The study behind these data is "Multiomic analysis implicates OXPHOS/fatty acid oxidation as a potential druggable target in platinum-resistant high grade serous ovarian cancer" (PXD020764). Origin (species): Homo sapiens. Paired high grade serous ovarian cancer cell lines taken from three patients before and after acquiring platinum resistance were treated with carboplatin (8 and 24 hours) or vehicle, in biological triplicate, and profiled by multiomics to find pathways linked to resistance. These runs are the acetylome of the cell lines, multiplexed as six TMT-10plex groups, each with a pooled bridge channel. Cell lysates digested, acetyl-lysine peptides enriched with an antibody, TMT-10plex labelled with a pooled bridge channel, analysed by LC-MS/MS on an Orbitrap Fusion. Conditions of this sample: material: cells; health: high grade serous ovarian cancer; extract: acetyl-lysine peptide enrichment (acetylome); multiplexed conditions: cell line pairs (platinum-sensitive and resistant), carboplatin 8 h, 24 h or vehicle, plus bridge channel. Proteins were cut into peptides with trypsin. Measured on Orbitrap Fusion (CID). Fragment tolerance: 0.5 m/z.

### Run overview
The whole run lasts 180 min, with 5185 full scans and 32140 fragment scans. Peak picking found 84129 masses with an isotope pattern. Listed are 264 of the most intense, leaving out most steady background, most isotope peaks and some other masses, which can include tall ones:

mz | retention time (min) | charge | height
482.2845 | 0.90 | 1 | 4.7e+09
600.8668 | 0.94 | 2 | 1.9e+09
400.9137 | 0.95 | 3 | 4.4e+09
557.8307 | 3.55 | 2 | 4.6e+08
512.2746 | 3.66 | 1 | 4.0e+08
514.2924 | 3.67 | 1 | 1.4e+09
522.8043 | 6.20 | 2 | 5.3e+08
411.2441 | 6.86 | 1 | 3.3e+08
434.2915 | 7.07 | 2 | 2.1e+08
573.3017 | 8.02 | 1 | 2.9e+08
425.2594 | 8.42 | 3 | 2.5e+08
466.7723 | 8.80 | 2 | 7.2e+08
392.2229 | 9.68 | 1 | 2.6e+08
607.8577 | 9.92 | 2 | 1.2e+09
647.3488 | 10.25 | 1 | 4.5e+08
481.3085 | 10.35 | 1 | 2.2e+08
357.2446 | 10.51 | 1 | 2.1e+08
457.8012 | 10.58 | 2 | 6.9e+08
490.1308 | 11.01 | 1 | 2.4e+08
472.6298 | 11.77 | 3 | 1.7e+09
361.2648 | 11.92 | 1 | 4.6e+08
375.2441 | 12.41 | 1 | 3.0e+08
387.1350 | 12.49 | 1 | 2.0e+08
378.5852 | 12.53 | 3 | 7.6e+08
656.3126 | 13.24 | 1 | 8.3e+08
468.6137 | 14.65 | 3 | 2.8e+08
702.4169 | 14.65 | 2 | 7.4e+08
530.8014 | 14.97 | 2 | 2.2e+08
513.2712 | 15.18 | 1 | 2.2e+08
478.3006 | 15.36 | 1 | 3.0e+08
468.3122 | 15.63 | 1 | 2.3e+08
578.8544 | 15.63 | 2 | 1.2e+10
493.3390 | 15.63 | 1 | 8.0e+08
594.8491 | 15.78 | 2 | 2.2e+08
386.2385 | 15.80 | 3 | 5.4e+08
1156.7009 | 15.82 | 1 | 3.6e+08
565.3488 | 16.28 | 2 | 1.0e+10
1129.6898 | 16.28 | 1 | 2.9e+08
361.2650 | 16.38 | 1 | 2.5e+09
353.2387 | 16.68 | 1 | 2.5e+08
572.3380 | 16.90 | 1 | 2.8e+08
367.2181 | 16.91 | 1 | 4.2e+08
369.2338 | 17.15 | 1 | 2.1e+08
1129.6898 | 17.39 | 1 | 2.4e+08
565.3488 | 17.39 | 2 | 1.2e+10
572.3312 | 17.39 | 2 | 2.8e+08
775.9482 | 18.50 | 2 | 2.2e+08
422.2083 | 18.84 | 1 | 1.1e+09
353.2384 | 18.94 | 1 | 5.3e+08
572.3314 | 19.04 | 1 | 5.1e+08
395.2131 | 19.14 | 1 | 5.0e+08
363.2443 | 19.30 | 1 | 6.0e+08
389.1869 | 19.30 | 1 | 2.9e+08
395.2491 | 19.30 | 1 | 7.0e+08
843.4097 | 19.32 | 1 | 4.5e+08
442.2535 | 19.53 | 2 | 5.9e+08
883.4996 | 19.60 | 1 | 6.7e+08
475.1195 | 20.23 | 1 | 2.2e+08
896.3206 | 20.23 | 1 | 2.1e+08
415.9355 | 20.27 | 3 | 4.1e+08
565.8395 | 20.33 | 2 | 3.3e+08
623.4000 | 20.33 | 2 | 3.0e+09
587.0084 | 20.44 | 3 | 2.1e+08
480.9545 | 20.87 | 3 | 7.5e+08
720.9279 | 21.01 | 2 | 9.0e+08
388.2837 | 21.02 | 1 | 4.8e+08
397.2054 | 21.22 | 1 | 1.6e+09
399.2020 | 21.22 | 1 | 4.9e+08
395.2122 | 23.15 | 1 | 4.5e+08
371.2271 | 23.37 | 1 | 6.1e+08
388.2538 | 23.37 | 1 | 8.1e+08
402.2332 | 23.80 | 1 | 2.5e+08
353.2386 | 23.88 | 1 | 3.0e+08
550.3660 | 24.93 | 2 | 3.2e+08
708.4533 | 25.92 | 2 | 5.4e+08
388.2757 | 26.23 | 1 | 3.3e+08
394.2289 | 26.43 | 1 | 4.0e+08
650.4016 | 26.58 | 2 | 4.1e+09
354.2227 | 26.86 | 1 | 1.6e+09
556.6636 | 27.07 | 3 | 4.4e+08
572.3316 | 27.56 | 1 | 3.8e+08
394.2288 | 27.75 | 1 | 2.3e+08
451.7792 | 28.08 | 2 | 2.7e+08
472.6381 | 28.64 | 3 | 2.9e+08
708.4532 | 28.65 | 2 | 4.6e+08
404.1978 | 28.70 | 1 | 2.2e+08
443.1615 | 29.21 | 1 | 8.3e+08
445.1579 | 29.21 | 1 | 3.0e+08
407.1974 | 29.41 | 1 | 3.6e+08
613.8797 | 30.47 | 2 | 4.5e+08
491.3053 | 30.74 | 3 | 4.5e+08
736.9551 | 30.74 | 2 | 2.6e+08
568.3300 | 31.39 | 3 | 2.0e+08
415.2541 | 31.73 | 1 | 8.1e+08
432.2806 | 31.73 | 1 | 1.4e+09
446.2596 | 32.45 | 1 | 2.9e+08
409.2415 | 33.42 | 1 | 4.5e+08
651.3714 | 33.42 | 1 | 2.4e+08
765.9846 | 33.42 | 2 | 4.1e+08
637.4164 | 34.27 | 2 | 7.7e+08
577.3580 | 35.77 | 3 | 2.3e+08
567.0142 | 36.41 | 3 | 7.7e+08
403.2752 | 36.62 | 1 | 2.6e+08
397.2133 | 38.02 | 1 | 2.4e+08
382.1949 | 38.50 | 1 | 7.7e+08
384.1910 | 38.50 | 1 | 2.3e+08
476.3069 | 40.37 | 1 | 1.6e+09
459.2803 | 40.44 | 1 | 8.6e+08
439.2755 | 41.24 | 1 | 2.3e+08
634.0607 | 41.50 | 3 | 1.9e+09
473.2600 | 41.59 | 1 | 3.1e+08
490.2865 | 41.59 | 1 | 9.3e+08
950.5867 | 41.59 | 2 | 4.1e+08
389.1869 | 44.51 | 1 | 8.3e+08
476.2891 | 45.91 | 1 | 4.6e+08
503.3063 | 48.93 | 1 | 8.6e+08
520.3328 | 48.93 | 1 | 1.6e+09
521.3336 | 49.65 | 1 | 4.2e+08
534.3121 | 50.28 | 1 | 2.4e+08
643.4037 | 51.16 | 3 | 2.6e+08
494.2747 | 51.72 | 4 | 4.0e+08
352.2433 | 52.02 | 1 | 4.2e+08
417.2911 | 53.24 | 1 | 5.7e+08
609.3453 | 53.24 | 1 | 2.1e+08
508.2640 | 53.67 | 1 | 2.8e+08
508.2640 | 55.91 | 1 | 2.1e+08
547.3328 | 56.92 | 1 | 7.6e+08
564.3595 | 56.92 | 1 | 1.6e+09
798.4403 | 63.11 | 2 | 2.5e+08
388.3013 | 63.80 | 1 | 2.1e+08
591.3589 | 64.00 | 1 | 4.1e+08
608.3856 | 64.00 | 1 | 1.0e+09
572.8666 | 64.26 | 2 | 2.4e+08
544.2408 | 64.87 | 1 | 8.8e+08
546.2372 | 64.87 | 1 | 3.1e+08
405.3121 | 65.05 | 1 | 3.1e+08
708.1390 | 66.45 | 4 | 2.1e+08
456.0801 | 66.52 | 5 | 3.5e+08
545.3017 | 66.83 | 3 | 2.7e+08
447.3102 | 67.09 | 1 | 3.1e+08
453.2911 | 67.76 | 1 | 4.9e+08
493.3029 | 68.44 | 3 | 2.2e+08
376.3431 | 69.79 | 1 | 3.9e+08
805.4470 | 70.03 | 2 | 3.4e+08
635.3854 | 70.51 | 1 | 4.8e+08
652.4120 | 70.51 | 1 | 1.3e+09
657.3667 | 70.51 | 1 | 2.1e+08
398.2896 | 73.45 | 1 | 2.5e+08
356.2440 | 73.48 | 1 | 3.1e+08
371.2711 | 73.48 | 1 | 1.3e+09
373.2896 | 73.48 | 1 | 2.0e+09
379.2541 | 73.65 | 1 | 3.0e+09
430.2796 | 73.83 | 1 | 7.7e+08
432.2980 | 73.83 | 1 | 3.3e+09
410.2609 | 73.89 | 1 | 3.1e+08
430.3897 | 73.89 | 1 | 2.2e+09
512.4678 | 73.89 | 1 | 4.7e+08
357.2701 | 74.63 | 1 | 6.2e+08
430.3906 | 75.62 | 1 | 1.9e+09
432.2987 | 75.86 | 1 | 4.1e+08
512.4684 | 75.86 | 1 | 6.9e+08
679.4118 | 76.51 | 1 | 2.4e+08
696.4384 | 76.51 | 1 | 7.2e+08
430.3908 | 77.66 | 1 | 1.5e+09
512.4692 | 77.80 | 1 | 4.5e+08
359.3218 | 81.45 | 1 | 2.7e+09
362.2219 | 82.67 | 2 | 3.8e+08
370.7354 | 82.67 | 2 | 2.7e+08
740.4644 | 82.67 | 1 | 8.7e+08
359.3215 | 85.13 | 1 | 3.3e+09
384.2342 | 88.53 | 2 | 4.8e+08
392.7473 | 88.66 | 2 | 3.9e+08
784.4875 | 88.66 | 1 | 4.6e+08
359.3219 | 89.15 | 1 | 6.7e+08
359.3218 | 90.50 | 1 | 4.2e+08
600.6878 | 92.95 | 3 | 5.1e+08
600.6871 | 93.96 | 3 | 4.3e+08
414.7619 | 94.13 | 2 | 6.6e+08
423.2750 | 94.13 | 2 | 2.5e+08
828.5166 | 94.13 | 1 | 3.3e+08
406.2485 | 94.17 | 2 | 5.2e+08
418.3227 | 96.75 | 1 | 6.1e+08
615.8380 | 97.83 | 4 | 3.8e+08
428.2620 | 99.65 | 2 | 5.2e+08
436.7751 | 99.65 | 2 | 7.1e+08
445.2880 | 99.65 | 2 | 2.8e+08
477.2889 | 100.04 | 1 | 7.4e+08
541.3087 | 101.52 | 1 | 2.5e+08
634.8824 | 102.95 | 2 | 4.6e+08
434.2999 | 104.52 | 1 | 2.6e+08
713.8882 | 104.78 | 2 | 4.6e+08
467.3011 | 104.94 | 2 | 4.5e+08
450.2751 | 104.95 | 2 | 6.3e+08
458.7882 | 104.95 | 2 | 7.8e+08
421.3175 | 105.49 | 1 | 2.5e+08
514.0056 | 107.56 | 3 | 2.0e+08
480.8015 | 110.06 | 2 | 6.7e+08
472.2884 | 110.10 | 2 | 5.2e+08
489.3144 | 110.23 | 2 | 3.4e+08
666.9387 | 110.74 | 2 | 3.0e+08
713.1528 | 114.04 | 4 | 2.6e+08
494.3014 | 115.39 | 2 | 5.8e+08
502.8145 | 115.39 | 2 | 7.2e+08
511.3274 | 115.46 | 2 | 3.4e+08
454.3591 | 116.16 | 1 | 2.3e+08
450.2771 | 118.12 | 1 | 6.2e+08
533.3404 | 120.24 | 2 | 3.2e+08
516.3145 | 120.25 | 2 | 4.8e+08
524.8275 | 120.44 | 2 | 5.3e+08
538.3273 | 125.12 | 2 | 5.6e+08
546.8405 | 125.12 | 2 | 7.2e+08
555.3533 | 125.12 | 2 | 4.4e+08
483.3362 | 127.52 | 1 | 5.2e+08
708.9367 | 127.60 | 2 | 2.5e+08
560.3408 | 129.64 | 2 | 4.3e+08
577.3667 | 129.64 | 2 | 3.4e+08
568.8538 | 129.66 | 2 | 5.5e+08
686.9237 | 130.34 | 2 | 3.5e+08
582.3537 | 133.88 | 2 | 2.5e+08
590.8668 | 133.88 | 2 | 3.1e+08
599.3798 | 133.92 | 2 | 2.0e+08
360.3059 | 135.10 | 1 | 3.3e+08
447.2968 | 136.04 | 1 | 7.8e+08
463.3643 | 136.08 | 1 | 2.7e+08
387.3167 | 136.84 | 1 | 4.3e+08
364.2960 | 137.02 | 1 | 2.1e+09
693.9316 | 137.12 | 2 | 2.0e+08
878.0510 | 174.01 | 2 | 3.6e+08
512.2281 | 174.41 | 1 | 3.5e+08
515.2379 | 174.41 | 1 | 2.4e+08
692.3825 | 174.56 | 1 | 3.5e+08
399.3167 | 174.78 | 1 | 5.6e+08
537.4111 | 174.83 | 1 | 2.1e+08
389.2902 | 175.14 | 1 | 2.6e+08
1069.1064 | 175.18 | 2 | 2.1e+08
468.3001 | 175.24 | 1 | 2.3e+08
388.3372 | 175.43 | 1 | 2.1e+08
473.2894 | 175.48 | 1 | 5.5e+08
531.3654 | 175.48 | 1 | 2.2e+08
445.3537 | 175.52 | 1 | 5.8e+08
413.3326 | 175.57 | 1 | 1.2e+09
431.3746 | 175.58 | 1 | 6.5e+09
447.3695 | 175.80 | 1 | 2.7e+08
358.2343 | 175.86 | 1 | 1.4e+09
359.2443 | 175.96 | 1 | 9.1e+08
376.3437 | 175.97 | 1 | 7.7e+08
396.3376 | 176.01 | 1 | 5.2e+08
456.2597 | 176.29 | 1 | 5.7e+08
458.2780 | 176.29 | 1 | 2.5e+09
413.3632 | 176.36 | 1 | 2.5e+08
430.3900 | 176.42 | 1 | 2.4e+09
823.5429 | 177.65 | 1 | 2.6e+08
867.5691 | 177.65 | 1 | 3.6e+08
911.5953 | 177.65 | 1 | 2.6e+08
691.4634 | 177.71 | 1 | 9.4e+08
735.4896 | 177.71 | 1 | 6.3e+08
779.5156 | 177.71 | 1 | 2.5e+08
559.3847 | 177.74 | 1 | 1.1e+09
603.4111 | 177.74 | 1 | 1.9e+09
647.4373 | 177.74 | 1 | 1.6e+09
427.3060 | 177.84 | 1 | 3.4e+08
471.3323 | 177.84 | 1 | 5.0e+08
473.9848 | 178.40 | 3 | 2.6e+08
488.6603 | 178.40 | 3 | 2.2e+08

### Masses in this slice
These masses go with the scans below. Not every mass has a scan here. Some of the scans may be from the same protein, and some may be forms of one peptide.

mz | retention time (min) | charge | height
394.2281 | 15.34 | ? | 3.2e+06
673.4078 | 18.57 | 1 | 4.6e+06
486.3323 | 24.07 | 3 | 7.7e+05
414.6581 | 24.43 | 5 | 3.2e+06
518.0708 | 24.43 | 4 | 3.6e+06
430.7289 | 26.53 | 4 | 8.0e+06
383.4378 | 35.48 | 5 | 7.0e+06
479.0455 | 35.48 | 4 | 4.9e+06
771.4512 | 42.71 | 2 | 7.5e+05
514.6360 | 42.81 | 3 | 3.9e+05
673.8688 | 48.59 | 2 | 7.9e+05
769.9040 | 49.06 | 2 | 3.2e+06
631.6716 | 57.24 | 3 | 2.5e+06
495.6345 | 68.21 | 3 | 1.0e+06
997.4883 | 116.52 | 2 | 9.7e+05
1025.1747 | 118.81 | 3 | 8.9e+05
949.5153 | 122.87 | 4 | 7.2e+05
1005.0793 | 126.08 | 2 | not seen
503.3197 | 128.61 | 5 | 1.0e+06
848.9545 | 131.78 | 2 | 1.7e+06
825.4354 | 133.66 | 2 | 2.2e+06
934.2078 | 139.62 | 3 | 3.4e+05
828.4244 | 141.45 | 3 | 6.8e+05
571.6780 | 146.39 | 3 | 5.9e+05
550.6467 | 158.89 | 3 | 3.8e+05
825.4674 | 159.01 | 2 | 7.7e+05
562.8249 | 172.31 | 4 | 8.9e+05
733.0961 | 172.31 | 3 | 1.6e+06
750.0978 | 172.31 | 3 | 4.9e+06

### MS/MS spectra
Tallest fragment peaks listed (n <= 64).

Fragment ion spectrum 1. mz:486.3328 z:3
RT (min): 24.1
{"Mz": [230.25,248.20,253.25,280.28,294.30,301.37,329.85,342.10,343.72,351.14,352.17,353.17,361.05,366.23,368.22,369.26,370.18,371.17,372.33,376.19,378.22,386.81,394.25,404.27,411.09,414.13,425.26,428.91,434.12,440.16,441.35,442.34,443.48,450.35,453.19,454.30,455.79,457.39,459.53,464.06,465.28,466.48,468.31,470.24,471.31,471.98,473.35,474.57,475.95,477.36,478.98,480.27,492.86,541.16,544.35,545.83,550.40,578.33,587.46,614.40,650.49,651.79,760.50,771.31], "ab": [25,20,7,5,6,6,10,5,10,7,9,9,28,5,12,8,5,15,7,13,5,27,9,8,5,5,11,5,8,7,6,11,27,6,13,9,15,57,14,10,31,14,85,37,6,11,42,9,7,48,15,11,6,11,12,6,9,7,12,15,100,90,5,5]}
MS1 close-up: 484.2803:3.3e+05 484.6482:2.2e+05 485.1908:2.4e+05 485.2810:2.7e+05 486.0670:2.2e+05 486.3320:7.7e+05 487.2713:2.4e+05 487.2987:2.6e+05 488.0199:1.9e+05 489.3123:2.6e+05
Peptide candidates:
* (+229.16)-K(+229.16)VGK(+42.01)APK(+229.16): probable, 90%
Fragment assignments: 343.72 (b2++), 376.19 (y1), 457.39 (b4++), 473.35 (y2), 492.86 (b5++), 544.35 (y3), 587.46 (b1)

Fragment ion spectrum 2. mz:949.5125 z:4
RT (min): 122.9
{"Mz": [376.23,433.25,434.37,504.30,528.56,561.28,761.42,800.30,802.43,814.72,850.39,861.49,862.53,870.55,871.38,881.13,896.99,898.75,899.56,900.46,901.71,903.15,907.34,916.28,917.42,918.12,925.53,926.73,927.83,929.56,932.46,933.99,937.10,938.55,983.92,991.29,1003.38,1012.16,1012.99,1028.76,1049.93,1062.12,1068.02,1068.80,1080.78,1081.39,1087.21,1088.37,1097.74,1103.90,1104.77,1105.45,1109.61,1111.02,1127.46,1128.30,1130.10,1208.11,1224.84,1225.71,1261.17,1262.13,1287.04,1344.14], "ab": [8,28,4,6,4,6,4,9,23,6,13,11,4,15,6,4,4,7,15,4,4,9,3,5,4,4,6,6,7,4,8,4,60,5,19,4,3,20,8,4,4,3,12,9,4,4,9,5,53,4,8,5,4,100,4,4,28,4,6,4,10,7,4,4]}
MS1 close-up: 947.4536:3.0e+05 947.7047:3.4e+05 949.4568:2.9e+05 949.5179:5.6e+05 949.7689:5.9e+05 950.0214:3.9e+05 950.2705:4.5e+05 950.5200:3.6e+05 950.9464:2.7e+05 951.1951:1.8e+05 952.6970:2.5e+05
Peptide candidates:
* (+229.16)-SDMPTPGTSATPGLRPGLGK(+42.01)PPAIDPLVNQAAAGLR: probable, 85%
* anything else: outside chance, 15%
Fragment assignments: 761.42 (b5), 800.30 (y8), 802.43 (y16++ or y24-H2O+++), 850.39 (b15++), 899.56 (y9), 900.46 (y9 iso1), 983.92 (b18++), 1012.16 (b19++), 1109.61 (y11), 1261.17 (y25++)

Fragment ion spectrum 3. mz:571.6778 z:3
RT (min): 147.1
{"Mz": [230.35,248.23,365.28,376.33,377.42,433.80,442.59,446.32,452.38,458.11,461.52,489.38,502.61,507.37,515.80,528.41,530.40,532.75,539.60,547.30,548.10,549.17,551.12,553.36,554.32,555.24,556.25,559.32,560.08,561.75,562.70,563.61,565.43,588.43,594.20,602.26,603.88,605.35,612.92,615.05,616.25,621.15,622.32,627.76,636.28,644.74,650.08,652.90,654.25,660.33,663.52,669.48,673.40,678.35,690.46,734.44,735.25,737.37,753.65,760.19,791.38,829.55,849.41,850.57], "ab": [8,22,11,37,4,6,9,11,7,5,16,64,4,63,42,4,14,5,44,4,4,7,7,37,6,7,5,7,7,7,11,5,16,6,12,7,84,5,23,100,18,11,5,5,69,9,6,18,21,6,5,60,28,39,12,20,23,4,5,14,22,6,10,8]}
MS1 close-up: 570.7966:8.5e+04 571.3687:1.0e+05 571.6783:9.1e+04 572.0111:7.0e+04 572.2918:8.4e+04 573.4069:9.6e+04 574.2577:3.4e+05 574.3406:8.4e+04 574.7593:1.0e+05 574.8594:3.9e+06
Peptide candidates:
* (+229.16)-M(+15.99)K(+229.16)LDDFIK(+229.16): probable, 95%
Fragment assignments: 376.33 (y1 or y4++), 433.80 (y5++), 489.38 (y2), 530.40 (b5-H2O++), 539.60 (b5++), 603.88 (b6-H2O++), 612.92 (b6++), 636.28 (y3), 734.44 (b2), 829.55 (b3-H2O), 849.41 (y5-NH3)

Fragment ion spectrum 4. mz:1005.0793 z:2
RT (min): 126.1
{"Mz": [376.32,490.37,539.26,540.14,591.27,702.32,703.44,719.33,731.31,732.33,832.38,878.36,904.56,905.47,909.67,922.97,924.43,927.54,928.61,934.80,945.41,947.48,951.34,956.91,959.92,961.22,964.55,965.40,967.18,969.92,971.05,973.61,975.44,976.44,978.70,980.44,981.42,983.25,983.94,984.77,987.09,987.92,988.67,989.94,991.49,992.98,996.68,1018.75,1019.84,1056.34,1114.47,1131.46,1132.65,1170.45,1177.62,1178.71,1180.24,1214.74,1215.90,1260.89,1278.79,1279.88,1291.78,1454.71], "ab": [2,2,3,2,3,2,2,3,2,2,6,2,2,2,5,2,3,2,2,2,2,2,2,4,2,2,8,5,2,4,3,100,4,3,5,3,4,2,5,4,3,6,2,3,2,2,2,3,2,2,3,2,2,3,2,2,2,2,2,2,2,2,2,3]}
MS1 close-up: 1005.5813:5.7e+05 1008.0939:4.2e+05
Peptide candidates:
* (+229.16)-LTSTVM(+15.99)LWLQTNK(+229.16): secure, 99%
Fragment assignments: 376.32 (y1), 490.37 (y2), 591.27 (y3), 719.33 (y4), 832.38 (y5), 973.61 (b7-H2O), 991.49 (b7), 1114.47 (y7-NH3), 1177.62 (b8)

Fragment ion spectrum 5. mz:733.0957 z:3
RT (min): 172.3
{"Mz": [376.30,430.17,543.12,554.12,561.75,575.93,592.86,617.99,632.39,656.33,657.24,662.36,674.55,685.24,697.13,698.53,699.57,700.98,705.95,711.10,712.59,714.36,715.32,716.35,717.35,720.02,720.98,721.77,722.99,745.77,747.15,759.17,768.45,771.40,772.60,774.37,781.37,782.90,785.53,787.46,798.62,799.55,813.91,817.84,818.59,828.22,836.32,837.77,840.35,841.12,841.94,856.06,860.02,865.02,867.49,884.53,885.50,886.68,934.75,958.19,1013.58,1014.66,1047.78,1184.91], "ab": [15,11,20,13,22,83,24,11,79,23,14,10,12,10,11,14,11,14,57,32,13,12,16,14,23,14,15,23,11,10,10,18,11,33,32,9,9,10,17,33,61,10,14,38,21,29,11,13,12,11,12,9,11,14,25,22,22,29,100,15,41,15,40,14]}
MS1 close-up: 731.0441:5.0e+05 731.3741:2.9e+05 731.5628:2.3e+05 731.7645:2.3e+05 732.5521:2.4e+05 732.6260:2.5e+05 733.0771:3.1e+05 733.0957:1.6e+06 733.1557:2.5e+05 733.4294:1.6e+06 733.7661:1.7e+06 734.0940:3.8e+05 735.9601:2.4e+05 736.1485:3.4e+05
Peptide candidates:
* (+229.16)-LTSLQLQHLFMILASPR: secure, 99%
Fragment assignments: 430.17 (y4), 543.12 (y5), 575.93 (b8++), 592.86 (y10++), 632.39 (b9++), 656.33 (y6), 705.95 (b10++), 771.40 (b11++), 787.46 (y7), 828.22 (b12++), 867.49 (b6-H2O), 884.53 (b13++), 934.75 (y8), 1013.58 (b7), 1014.66 (b7 iso1), 1047.78 (y9)

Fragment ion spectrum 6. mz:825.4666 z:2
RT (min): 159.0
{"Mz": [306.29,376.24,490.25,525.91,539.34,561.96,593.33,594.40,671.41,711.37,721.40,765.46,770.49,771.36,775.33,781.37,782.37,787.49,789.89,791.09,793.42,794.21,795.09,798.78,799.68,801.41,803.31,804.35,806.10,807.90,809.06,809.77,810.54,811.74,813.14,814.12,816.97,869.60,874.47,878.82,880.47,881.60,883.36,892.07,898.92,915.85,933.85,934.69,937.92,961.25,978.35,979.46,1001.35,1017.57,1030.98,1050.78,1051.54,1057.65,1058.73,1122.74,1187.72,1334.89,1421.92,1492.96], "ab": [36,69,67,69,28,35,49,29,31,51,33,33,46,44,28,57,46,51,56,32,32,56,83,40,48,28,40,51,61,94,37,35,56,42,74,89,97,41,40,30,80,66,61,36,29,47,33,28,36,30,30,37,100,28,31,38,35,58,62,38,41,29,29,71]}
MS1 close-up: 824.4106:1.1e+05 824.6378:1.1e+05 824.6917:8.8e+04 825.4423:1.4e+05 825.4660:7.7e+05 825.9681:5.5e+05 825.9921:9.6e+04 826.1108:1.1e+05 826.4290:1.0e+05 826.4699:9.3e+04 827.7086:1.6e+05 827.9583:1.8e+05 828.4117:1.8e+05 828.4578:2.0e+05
Peptide candidates:
* (+229.16)-SFEGMVVAALLAGR: probable, 90%
Fragment assignments: 593.33 (b3), 671.41 (y7), 770.49 (y8), 781.37 (b5), 869.60 (y9), 880.47 (b6), 979.46 (b7), 1057.65 (y11)

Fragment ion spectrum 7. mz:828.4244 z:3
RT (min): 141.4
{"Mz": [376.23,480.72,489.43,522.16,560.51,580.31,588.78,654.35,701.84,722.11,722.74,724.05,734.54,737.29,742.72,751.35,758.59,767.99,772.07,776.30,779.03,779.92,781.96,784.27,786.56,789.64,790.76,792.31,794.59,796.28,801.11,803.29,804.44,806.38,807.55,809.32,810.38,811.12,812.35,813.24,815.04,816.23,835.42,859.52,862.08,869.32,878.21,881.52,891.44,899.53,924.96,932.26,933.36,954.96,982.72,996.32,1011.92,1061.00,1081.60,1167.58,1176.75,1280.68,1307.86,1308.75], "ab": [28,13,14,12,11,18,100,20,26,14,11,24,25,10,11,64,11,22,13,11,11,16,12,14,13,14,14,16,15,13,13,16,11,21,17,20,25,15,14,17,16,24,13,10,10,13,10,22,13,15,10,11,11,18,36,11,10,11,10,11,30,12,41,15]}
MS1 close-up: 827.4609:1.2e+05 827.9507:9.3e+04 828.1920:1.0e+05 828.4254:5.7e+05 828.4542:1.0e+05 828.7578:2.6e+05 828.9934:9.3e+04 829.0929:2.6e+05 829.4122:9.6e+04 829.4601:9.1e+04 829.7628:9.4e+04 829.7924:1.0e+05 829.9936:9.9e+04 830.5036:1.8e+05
Peptide candidates:
* (+229.16)-NMHSFNTDPEVFIFLVSTR: secure, 99%
Fragment assignments: 588.78 (b8++), 654.35 (y11++), 701.84 (b10++), 751.35 (b11++), 835.42 (y7), 881.52 (b13++), 982.72 (y8), 1011.92 (b15++), 1081.60 (y9), 1176.75 (b8), 1307.86 (y11), 1308.75 (y11 iso1)

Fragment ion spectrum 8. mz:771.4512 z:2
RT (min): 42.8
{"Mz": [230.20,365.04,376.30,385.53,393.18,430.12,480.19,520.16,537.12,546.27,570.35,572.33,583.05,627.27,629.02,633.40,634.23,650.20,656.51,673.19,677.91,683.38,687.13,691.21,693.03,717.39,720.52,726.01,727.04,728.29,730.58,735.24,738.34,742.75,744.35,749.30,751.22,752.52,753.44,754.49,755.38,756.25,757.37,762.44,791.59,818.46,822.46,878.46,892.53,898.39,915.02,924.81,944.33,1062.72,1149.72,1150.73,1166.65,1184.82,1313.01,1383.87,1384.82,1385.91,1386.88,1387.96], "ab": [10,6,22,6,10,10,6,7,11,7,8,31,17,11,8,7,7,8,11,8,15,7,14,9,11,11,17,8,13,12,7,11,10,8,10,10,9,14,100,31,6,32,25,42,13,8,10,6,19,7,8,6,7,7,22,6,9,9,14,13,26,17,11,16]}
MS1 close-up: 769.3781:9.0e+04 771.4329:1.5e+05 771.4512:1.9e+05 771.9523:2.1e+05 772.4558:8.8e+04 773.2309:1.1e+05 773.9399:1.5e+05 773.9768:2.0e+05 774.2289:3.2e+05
Peptide candidates:
* (+229.16)-YSGLTASSK(+42.01)K(+229.16): secure, 99%
Fragment assignments: 376.30 (y1), 393.18 (b1), 480.19 (b2), 546.27 (y2), 633.40 (y3), 720.52 (y4), 762.44 (p-H2O++), 791.59 (y5), 822.46 (b6), 892.53 (y6), 1062.72 (y8), 1149.72 (y9), 1150.73 (y9 iso1), 1166.65 (b9)

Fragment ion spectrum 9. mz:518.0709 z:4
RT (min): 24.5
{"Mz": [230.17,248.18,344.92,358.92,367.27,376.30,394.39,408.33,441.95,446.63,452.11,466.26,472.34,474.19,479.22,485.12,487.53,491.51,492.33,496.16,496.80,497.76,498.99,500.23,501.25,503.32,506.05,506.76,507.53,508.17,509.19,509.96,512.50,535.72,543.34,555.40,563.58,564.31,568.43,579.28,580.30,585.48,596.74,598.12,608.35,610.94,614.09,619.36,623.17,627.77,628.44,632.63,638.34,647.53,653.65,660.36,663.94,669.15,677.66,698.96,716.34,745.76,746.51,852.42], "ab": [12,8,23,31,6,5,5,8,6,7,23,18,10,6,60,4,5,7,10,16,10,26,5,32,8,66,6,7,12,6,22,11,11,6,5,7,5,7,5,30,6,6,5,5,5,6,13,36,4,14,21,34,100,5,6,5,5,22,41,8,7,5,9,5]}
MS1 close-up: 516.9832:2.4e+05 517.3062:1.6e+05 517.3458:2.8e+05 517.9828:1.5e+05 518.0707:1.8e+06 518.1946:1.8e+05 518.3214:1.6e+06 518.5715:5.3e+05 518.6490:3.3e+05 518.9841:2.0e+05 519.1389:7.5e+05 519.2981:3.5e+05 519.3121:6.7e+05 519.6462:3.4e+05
Peptide candidates:
* (+229.16)-HVLHVQLNRPNK(+229.16)R: secure, 99%
Fragment assignments: 358.92 (b4++), 367.27 (b1), 452.11 (y9+++), 466.26 (b2), 472.34 (b6++), 497.76 (y10+++), 507.53 (y6++), 579.28 (b3), 580.30 (b3 iso1), 627.77 (y8++), 632.63 (b12+++), 663.94 (b9++), 677.66 (y9++), 716.34 (b4)

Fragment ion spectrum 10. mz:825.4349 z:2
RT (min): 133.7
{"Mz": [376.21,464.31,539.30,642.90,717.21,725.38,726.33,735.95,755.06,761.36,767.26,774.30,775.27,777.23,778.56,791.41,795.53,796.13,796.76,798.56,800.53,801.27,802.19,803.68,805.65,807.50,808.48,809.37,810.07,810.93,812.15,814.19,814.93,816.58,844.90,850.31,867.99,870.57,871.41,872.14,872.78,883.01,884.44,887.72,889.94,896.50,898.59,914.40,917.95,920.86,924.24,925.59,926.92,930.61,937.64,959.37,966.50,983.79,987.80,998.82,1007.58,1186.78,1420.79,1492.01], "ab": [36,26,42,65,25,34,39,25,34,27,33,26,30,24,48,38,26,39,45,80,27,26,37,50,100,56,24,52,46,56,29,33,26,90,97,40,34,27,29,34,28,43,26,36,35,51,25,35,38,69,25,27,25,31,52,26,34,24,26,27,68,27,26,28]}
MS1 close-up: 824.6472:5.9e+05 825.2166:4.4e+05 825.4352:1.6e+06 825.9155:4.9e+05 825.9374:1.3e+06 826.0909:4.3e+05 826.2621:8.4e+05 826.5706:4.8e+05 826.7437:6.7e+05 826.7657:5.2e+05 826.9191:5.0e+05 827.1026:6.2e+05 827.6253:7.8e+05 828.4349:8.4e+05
Peptide candidates:
* (+229.16)-SFFNAQFGSLFR: probable, 90%
Fragment assignments: 464.31 (b2), 725.38 (b4), 726.33 (y6), 796.13 (b5), 816.58 (p-H2O++), 924.24 (b6), 925.59 (y8), 1186.78 (y10)

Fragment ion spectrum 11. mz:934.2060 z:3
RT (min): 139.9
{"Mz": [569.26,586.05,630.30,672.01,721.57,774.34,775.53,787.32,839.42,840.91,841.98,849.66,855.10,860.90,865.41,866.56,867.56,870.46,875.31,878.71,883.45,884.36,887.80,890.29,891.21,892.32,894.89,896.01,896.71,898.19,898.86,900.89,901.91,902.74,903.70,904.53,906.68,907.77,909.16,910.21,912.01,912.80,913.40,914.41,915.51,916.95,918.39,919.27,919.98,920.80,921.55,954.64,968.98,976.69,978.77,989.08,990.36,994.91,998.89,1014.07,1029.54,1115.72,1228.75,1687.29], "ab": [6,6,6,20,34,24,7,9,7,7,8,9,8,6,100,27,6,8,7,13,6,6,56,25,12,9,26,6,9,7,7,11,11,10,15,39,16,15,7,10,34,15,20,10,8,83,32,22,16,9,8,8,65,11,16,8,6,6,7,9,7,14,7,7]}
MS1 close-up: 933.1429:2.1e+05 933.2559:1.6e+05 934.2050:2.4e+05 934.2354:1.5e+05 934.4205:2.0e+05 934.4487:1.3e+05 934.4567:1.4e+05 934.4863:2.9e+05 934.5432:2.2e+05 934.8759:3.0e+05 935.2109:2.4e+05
Peptide candidates:
* (+229.16)-VTTGSVPVSMATVIIHIPQYTK(+229.16): uncertain, 60%
* anything else: uncertain, 40%
Fragment assignments: 630.30 (b11++), 721.57 (b13-H2O++), 774.34 (b6), 775.53 (b6 iso1), 787.32 (b14++), 865.41 (y5), 866.56 (y5 iso1), 912.01 (b16++), 968.98 (b17++), 978.77 (y6), 1014.07 (y16++), 1029.54 (a9), 1115.72 (y7), 1228.75 (y8)

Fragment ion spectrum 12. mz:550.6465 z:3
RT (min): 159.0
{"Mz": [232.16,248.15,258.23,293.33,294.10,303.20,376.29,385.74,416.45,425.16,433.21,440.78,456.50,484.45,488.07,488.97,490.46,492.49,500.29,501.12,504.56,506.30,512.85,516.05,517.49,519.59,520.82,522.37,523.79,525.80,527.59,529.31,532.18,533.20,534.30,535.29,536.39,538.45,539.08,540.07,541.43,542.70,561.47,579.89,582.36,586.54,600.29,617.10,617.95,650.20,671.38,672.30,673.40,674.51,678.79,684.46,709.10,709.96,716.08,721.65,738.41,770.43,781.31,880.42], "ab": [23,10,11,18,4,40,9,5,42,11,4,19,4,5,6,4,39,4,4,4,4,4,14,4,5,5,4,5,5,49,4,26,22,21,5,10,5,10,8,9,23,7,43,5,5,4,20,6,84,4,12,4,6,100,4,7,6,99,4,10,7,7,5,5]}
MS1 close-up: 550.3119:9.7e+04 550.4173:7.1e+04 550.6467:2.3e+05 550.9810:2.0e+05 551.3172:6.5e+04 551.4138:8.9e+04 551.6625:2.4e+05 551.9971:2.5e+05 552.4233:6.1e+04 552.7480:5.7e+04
The same neutral mass as scan 6, at another charge and at about the same time. The peaks in common include that scan's b5, b6, y7 and y8.
Peptide candidates:
* (+229.16)-SFEGMVVAALLAGR: secure, 99%
Fragment assignments: 232.16 (y2), 303.20 (y3), 385.74 (y8++), 416.45 (y4), 440.78 (b6++), 490.46 (b7++), 525.80 (b8++), 529.31 (y5), 561.47 (b9++), 582.36 (y6-H2O), 600.29 (y6), 617.95 (b10++), 671.38 (y7), 672.30 (y7 iso1), 674.51 (b11++), 709.96 (b12++), 738.41 (b13++), 770.43 (y8), 781.31 (b5), 880.42 (b6)

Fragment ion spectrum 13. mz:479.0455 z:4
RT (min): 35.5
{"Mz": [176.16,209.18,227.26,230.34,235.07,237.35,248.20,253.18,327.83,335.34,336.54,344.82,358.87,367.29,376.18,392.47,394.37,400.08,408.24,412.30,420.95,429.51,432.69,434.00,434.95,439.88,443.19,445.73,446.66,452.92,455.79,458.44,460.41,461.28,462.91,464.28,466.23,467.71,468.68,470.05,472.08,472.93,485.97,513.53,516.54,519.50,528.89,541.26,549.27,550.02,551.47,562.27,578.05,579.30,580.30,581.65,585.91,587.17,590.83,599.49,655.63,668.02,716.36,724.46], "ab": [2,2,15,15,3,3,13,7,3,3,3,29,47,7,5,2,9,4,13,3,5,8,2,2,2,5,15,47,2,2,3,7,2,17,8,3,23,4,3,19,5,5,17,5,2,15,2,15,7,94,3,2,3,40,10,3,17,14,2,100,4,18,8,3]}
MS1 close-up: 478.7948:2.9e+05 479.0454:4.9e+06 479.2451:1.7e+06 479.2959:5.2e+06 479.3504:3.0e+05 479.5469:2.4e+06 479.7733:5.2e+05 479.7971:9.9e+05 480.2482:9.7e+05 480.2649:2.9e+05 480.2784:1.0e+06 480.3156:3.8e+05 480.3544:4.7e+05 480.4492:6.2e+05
Against scan 9, the neutral mass is about 156.10 Da lighter. The peaks in common include scan 9's b1, b2, b3, b4 and b4++. Moved by the same mass, divided by the ion's charge: that scan's b9++ to 585.91 (b8++ here), y6++ to 429.51 (y5++ here), y8++ to 550.02 (y7++ here), y9++ to 599.49 (y8++ here), y10+++ to 445.73 (y9+++ here).
Peptide candidates:
* (+229.16)-HVLHVQLNRPNK(+229.16): secure, 99%
Fragment assignments: 358.87 (b4++), 367.29 (b1), 376.18 (y1), 408.24 (b5++), 429.51 (y5++), 443.19 (b9+++), 445.73 (y9+++), 466.23 (b2), 485.97 (y6++), 528.89 (b7++), 550.02 (y7++), 579.30 (b3), 580.30 (b3 iso1), 585.91 (b8++), 587.17 (y3), 599.49 (y8++), 668.02 (y9++), 716.36 (b4), 724.46 (y10++)

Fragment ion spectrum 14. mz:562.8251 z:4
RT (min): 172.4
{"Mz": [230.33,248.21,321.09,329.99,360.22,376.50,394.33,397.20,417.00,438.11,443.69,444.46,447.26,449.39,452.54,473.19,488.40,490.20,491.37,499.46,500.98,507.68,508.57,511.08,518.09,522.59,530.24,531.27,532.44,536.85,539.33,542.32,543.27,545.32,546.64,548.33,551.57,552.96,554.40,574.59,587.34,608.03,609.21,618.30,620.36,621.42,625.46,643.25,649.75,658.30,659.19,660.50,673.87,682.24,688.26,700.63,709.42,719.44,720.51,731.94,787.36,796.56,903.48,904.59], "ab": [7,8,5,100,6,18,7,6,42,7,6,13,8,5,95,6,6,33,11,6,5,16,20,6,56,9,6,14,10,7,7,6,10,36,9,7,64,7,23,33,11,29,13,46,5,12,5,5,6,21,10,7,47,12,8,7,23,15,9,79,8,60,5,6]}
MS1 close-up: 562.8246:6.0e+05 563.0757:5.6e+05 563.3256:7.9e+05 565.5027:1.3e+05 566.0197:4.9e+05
Peptide candidates:
* (+229.16)-TAAFVLAMLSQVEPANK(+229.16): secure, 99%
Fragment assignments: 329.99 (y4++), 490.20 (y2), 491.37 (y2 iso1), 507.68 (y7++), 518.09 (b8++), 543.27 (y3-H2O), 551.57 (y8++), 574.59 (b9++), 608.03 (y9++), 618.30 (b10++), 620.36 (b4), 658.30 (y4), 659.19 (y4 iso1), 682.24 (b11++), 719.44 (b5), 720.51 (b5 iso1), 787.36 (y5), 903.48 (b7)

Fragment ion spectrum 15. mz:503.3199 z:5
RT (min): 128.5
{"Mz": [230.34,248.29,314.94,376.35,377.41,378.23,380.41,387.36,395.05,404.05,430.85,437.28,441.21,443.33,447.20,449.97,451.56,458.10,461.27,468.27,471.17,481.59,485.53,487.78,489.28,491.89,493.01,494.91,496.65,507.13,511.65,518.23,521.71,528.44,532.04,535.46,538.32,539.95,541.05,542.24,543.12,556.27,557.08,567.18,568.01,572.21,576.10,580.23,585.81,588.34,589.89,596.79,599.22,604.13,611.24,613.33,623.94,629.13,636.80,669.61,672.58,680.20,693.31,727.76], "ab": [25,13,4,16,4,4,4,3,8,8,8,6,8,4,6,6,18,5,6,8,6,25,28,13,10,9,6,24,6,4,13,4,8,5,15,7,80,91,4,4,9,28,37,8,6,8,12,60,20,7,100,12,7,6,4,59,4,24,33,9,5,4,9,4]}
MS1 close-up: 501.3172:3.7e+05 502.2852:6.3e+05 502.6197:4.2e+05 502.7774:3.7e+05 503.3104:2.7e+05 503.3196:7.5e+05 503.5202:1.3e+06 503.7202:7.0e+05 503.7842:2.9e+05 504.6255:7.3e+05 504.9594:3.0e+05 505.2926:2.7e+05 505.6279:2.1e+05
Peptide candidates:
* (+229.16)-LREC(+57.02)LPLIIFLRNRLK(+229.16): secure, 98%
Fragment assignments: 376.35 (y1), 377.41 (y1 iso1), 451.56 (b5++), 468.27 (y9+++), 489.28 (y2), 538.32 (y11+++), 556.27 (b7++), 613.33 (b8++), 669.61 (b9++)

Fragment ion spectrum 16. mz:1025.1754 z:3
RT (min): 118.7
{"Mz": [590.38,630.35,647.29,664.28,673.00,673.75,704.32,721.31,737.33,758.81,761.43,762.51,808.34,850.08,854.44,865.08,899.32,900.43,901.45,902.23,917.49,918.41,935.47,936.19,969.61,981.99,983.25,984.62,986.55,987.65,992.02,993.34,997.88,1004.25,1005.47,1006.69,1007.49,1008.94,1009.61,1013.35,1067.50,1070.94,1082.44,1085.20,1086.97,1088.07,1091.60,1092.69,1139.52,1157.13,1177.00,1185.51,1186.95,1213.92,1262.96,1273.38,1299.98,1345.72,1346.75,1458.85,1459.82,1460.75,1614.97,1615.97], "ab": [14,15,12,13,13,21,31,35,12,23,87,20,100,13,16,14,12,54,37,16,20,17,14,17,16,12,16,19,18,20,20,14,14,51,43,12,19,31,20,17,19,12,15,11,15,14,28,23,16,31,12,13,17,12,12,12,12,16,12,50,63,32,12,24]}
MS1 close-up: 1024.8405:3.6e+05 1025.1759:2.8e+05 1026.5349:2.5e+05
Peptide candidates:
* (+229.16)-ESGFSYPNFSLPAAN(+0.98)GLSSGVGGGGGK(+42.01)MR: probable, 85%
* anything else: outside chance, 15%
Fragment assignments: 590.38 (y5), 647.29 (y6), 704.32 (y7), 737.33 (b5), 761.43 (y8), 762.51 (y8 iso1), 808.34 (y18++), 865.08 (y19++), 900.43 (b6), 901.45 (b6 iso1), 917.49 (y10), 935.47 (b16++), 981.99 (y21++), 983.25 (b17-H2O++), 986.55 (y11-H2O), 992.02 (b17++), 1004.25 (y11), 1091.60 (y12), 1092.69 (y12 iso1), 1157.13 (b21++), 1185.51 (b22++), 1299.98 (b26++), 1345.72 (b10), 1346.75 (b10 iso1), 1458.85 (b11), 1615.97 (y18)

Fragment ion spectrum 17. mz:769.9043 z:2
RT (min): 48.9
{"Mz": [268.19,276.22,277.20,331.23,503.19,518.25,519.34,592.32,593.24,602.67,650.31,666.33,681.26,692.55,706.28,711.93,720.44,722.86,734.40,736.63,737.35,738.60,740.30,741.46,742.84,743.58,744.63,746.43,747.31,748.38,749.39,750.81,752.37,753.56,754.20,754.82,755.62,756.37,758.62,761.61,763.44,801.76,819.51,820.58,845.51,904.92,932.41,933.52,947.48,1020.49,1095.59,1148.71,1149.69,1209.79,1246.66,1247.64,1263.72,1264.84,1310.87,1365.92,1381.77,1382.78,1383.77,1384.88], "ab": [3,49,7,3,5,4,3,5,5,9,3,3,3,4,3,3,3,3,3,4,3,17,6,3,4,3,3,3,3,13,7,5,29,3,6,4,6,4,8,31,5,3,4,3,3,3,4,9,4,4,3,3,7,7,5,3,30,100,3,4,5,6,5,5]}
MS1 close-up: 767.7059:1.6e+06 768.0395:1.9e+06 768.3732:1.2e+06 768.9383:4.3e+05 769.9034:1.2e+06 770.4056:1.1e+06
Peptide candidates:
* (+229.16)-TNFK(+42.01)GLSEDTR: secure, 99%
Fragment assignments: 276.22 (y2), 331.23 (b1), 503.19 (y4-NH3), 592.32 (b3), 720.44 (y6), 734.40 (a4), 819.51 (b5), 932.41 (b6), 947.48 (y8), 1148.71 (b8), 1246.66 (b9-NH3), 1247.64 (b9-NH3 iso1), 1263.72 (b9)

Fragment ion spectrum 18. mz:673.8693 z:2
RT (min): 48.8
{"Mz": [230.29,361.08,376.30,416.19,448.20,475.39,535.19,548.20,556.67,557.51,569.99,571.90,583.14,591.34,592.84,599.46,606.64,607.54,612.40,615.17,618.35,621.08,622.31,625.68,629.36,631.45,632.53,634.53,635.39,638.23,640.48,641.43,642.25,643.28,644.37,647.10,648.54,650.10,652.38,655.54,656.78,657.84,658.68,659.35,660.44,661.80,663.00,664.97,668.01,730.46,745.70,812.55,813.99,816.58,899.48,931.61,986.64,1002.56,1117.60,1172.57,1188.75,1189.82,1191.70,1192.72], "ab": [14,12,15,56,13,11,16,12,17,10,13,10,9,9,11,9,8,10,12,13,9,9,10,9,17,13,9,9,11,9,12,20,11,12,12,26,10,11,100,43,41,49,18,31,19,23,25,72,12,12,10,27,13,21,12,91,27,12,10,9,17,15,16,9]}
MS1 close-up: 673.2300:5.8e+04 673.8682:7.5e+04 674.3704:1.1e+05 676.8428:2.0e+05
Peptide candidates:
* (+229.16)-MSSPLADAK(+42.01)R: secure, 99%
Fragment assignments: 416.19 (y3), 448.20 (b2), 664.97 (p-H2O++), 812.55 (y7), 816.58 (b6), 899.48 (y8), 931.61 (b7), 986.64 (y9), 1002.56 (b8)

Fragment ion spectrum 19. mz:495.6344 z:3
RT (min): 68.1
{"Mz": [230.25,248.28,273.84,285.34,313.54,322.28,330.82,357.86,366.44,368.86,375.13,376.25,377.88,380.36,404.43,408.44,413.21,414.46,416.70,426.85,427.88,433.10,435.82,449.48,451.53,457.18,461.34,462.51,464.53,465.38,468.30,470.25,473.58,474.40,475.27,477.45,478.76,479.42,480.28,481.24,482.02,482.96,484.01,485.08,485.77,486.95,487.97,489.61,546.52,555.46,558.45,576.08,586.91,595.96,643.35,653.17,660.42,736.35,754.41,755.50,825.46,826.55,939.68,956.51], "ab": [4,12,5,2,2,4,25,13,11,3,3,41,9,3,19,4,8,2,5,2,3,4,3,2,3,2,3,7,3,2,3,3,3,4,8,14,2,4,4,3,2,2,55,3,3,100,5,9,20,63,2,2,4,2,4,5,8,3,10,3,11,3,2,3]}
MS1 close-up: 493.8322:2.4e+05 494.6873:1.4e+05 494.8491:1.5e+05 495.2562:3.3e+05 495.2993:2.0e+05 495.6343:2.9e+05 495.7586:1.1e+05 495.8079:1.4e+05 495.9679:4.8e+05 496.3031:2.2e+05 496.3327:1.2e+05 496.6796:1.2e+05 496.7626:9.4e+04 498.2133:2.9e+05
Peptide candidates:
* (+229.16)-YIFTANK(+42.01)K(+229.16): secure, 99%
Fragment assignments: 330.82 (y3++), 357.86 (y4-NH3++), 366.44 (y4++), 376.25 (y1), 377.88 (b4++), 404.43 (b5-H2O++), 413.21 (b5++), 416.70 (y5++), 470.25 (b6++), 489.61 (p-H2O+++), 546.52 (b7-H2O++ or y2), 555.46 (b7++), 643.35 (y3-NH3), 660.42 (y3), 754.41 (b4), 755.50 (b4 iso1), 825.46 (b5), 826.55 (b5 iso1)

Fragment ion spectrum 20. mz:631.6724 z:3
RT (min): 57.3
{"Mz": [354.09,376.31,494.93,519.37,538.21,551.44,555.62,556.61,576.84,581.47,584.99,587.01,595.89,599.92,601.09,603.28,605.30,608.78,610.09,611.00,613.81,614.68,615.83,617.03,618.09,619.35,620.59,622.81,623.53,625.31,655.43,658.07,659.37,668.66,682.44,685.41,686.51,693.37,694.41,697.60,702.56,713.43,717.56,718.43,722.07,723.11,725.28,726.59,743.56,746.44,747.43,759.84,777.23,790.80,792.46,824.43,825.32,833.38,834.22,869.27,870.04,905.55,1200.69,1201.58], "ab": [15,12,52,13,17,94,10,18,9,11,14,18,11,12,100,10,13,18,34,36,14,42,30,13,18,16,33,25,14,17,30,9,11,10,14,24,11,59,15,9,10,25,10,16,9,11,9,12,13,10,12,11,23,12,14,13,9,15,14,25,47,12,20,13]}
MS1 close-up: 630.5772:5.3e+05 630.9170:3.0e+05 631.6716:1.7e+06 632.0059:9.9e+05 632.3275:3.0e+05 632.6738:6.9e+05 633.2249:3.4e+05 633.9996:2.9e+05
Peptide candidates:
* (+229.16)-C(+57.02)GAHYK(+42.01)LVPQQLAH: secure, 99%
Fragment assignments: 494.93 (b6++), 551.44 (b7++), 601.09 (b8++), 655.43 (b4), 693.37 (y6), 694.41 (y6 iso1), 713.43 (b10++), 792.46 (y7), 905.55 (y8), 1200.69 (b8), 1201.58 (b8 iso1)

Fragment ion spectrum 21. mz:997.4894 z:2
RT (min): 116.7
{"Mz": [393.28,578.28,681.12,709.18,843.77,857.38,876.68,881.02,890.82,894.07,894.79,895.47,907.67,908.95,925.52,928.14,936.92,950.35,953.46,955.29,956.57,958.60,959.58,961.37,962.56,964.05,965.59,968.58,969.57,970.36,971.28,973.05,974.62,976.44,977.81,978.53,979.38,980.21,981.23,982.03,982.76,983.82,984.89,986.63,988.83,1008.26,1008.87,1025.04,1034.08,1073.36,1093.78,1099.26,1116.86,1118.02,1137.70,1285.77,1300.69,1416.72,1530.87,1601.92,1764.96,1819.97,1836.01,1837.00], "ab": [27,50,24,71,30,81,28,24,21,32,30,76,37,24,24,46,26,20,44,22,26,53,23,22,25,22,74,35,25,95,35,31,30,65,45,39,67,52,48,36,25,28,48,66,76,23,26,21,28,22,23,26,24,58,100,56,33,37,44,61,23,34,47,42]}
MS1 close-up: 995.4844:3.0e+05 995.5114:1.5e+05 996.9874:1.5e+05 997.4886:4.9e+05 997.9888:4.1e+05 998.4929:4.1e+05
Peptide candidates:
* (+229.16)-YANMWLEYYNLER: secure, 99%
Fragment assignments: 393.28 (b1), 709.18 (y10++), 857.38 (y6), 895.47 (b5), 986.63 (y7), 988.83 (p-H2O++), 1137.70 (b7), 1285.77 (y9), 1300.69 (b8), 1416.72 (y10), 1530.87 (y11), 1601.92 (y12), 1819.97 (b12)

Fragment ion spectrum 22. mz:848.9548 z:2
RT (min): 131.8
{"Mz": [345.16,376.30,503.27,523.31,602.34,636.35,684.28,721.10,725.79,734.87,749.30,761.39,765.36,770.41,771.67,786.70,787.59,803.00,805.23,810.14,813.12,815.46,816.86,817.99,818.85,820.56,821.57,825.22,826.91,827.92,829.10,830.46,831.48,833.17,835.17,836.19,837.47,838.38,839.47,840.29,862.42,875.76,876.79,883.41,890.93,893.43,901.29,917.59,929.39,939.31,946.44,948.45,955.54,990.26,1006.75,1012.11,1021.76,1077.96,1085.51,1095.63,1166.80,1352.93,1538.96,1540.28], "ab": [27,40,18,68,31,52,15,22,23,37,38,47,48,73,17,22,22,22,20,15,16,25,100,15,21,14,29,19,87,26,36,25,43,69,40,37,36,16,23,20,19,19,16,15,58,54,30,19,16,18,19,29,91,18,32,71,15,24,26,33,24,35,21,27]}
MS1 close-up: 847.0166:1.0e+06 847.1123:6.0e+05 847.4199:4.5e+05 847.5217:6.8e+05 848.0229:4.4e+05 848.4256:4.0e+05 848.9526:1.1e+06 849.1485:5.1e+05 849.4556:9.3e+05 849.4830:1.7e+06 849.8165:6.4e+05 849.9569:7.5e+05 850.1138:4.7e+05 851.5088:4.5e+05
Peptide candidates:
* (+229.16)-DWAFINTNIFAR: probable, 90%
Fragment assignments: 345.16 (b1), 503.27 (a2), 602.34 (b3), 749.30 (b4), 835.17 (y7), 862.42 (b5), 948.45 (y8), 1095.63 (y9), 1166.80 (y10), 1352.93 (y11)

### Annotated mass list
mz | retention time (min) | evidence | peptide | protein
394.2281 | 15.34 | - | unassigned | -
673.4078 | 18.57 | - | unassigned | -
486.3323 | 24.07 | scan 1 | (+229.16)-K(+229.16)VGK(+42.01)APK(+229.16) | RPL34
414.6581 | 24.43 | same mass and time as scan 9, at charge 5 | (+229.16)-HVLHVQLNRPNK(+229.16)R | ECH1
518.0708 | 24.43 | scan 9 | (+229.16)-HVLHVQLNRPNK(+229.16)R | ECH1
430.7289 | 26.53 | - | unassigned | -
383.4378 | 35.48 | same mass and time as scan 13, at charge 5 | (+229.16)-HVLHVQLNRPNK(+229.16) | ECH1
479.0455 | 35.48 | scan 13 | (+229.16)-HVLHVQLNRPNK(+229.16) | ECH1
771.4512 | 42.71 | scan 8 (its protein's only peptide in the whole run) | (+229.16)-YSGLTASSK(+42.01)K(+229.16) | KIAA1143 (rests on one peptide)
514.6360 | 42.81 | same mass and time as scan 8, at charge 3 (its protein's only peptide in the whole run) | (+229.16)-YSGLTASSK(+42.01)K(+229.16) | KIAA1143 (rests on one peptide)
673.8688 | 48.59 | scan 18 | (+229.16)-MSSPLADAK(+42.01)R | NUP153
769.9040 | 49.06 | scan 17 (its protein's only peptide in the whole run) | (+229.16)-TNFK(+42.01)GLSEDTR | PHF6 (rests on one peptide)
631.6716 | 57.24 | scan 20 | (+229.16)-C(+57.02)GAHYK(+42.01)LVPQQLAH | COX5B
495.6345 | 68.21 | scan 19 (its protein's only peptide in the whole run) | (+229.16)-YIFTANK(+42.01)K(+229.16) | MED13L (rests on one peptide)
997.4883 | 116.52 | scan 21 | (+229.16)-YANMWLEYYNLER | SART3
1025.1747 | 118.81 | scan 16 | (+229.16)-ESGFSYPNFSLPAAN(+0.98)GLSSGVGGGGGK(+42.01)MR | NUP153
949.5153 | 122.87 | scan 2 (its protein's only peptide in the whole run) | (+229.16)-SDMPTPGTSATPGLRPGLGK(+42.01)PPAIDPLVNQAAAGLR | TLE1 (rests on one peptide)
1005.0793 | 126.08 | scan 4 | (+229.16)-LTSTVM(+15.99)LWLQTNK(+229.16) | CAPZB
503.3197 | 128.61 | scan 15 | (+229.16)-LREC(+57.02)LPLIIFLRNRLK(+229.16) | RPS4X
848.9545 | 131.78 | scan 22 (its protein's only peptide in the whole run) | (+229.16)-DWAFINTNIFAR | SLX9 (rests on one peptide)
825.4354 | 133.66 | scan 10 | (+229.16)-SFFNAQFGSLFR | NT5DC3
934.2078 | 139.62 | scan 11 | (+229.16)-VTTGSVPVSMATVIIHIPQYTK(+229.16) (uncertain) | ITGA2, if the peptide is right
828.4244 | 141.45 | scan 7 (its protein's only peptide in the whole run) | (+229.16)-NMHSFNTDPEVFIFLVSTR | HELLS (rests on one peptide)
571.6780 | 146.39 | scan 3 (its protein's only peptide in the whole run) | (+229.16)-M(+15.99)K(+229.16)LDDFIK(+229.16) | IQSEC2 (rests on one peptide)
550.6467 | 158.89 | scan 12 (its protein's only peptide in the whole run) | (+229.16)-SFEGMVVAALLAGR | TPBG (rests on one peptide)
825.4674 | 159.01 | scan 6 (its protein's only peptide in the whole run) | (+229.16)-SFEGMVVAALLAGR | TPBG (rests on one peptide)
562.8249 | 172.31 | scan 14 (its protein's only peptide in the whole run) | (+229.16)-TAAFVLAMLSQVEPANK(+229.16) | DDX19B (rests on one peptide)
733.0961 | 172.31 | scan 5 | (+229.16)-LTSLQLQHLFMILASPR | CDK5RAP3
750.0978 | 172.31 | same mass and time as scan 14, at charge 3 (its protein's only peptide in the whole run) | (+229.16)-TAAFVLAMLSQVEPANK(+229.16) | DDX19B (rests on one peptide)

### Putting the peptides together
- Scans 9 and 13: 2 peptides of Delta(3,5)-Delta(2,4)-dienoyl-CoA isomerase, mitochondrial (ECH1, Q13011). These scans cover residues 66-78 of its 328 residues.
- Scans 16 and 18: 2 peptides of Nuclear pore complex protein Nup153 (NUP153, P49790). These scans cover residues 318-327 and 422-450 of its 1475 residues.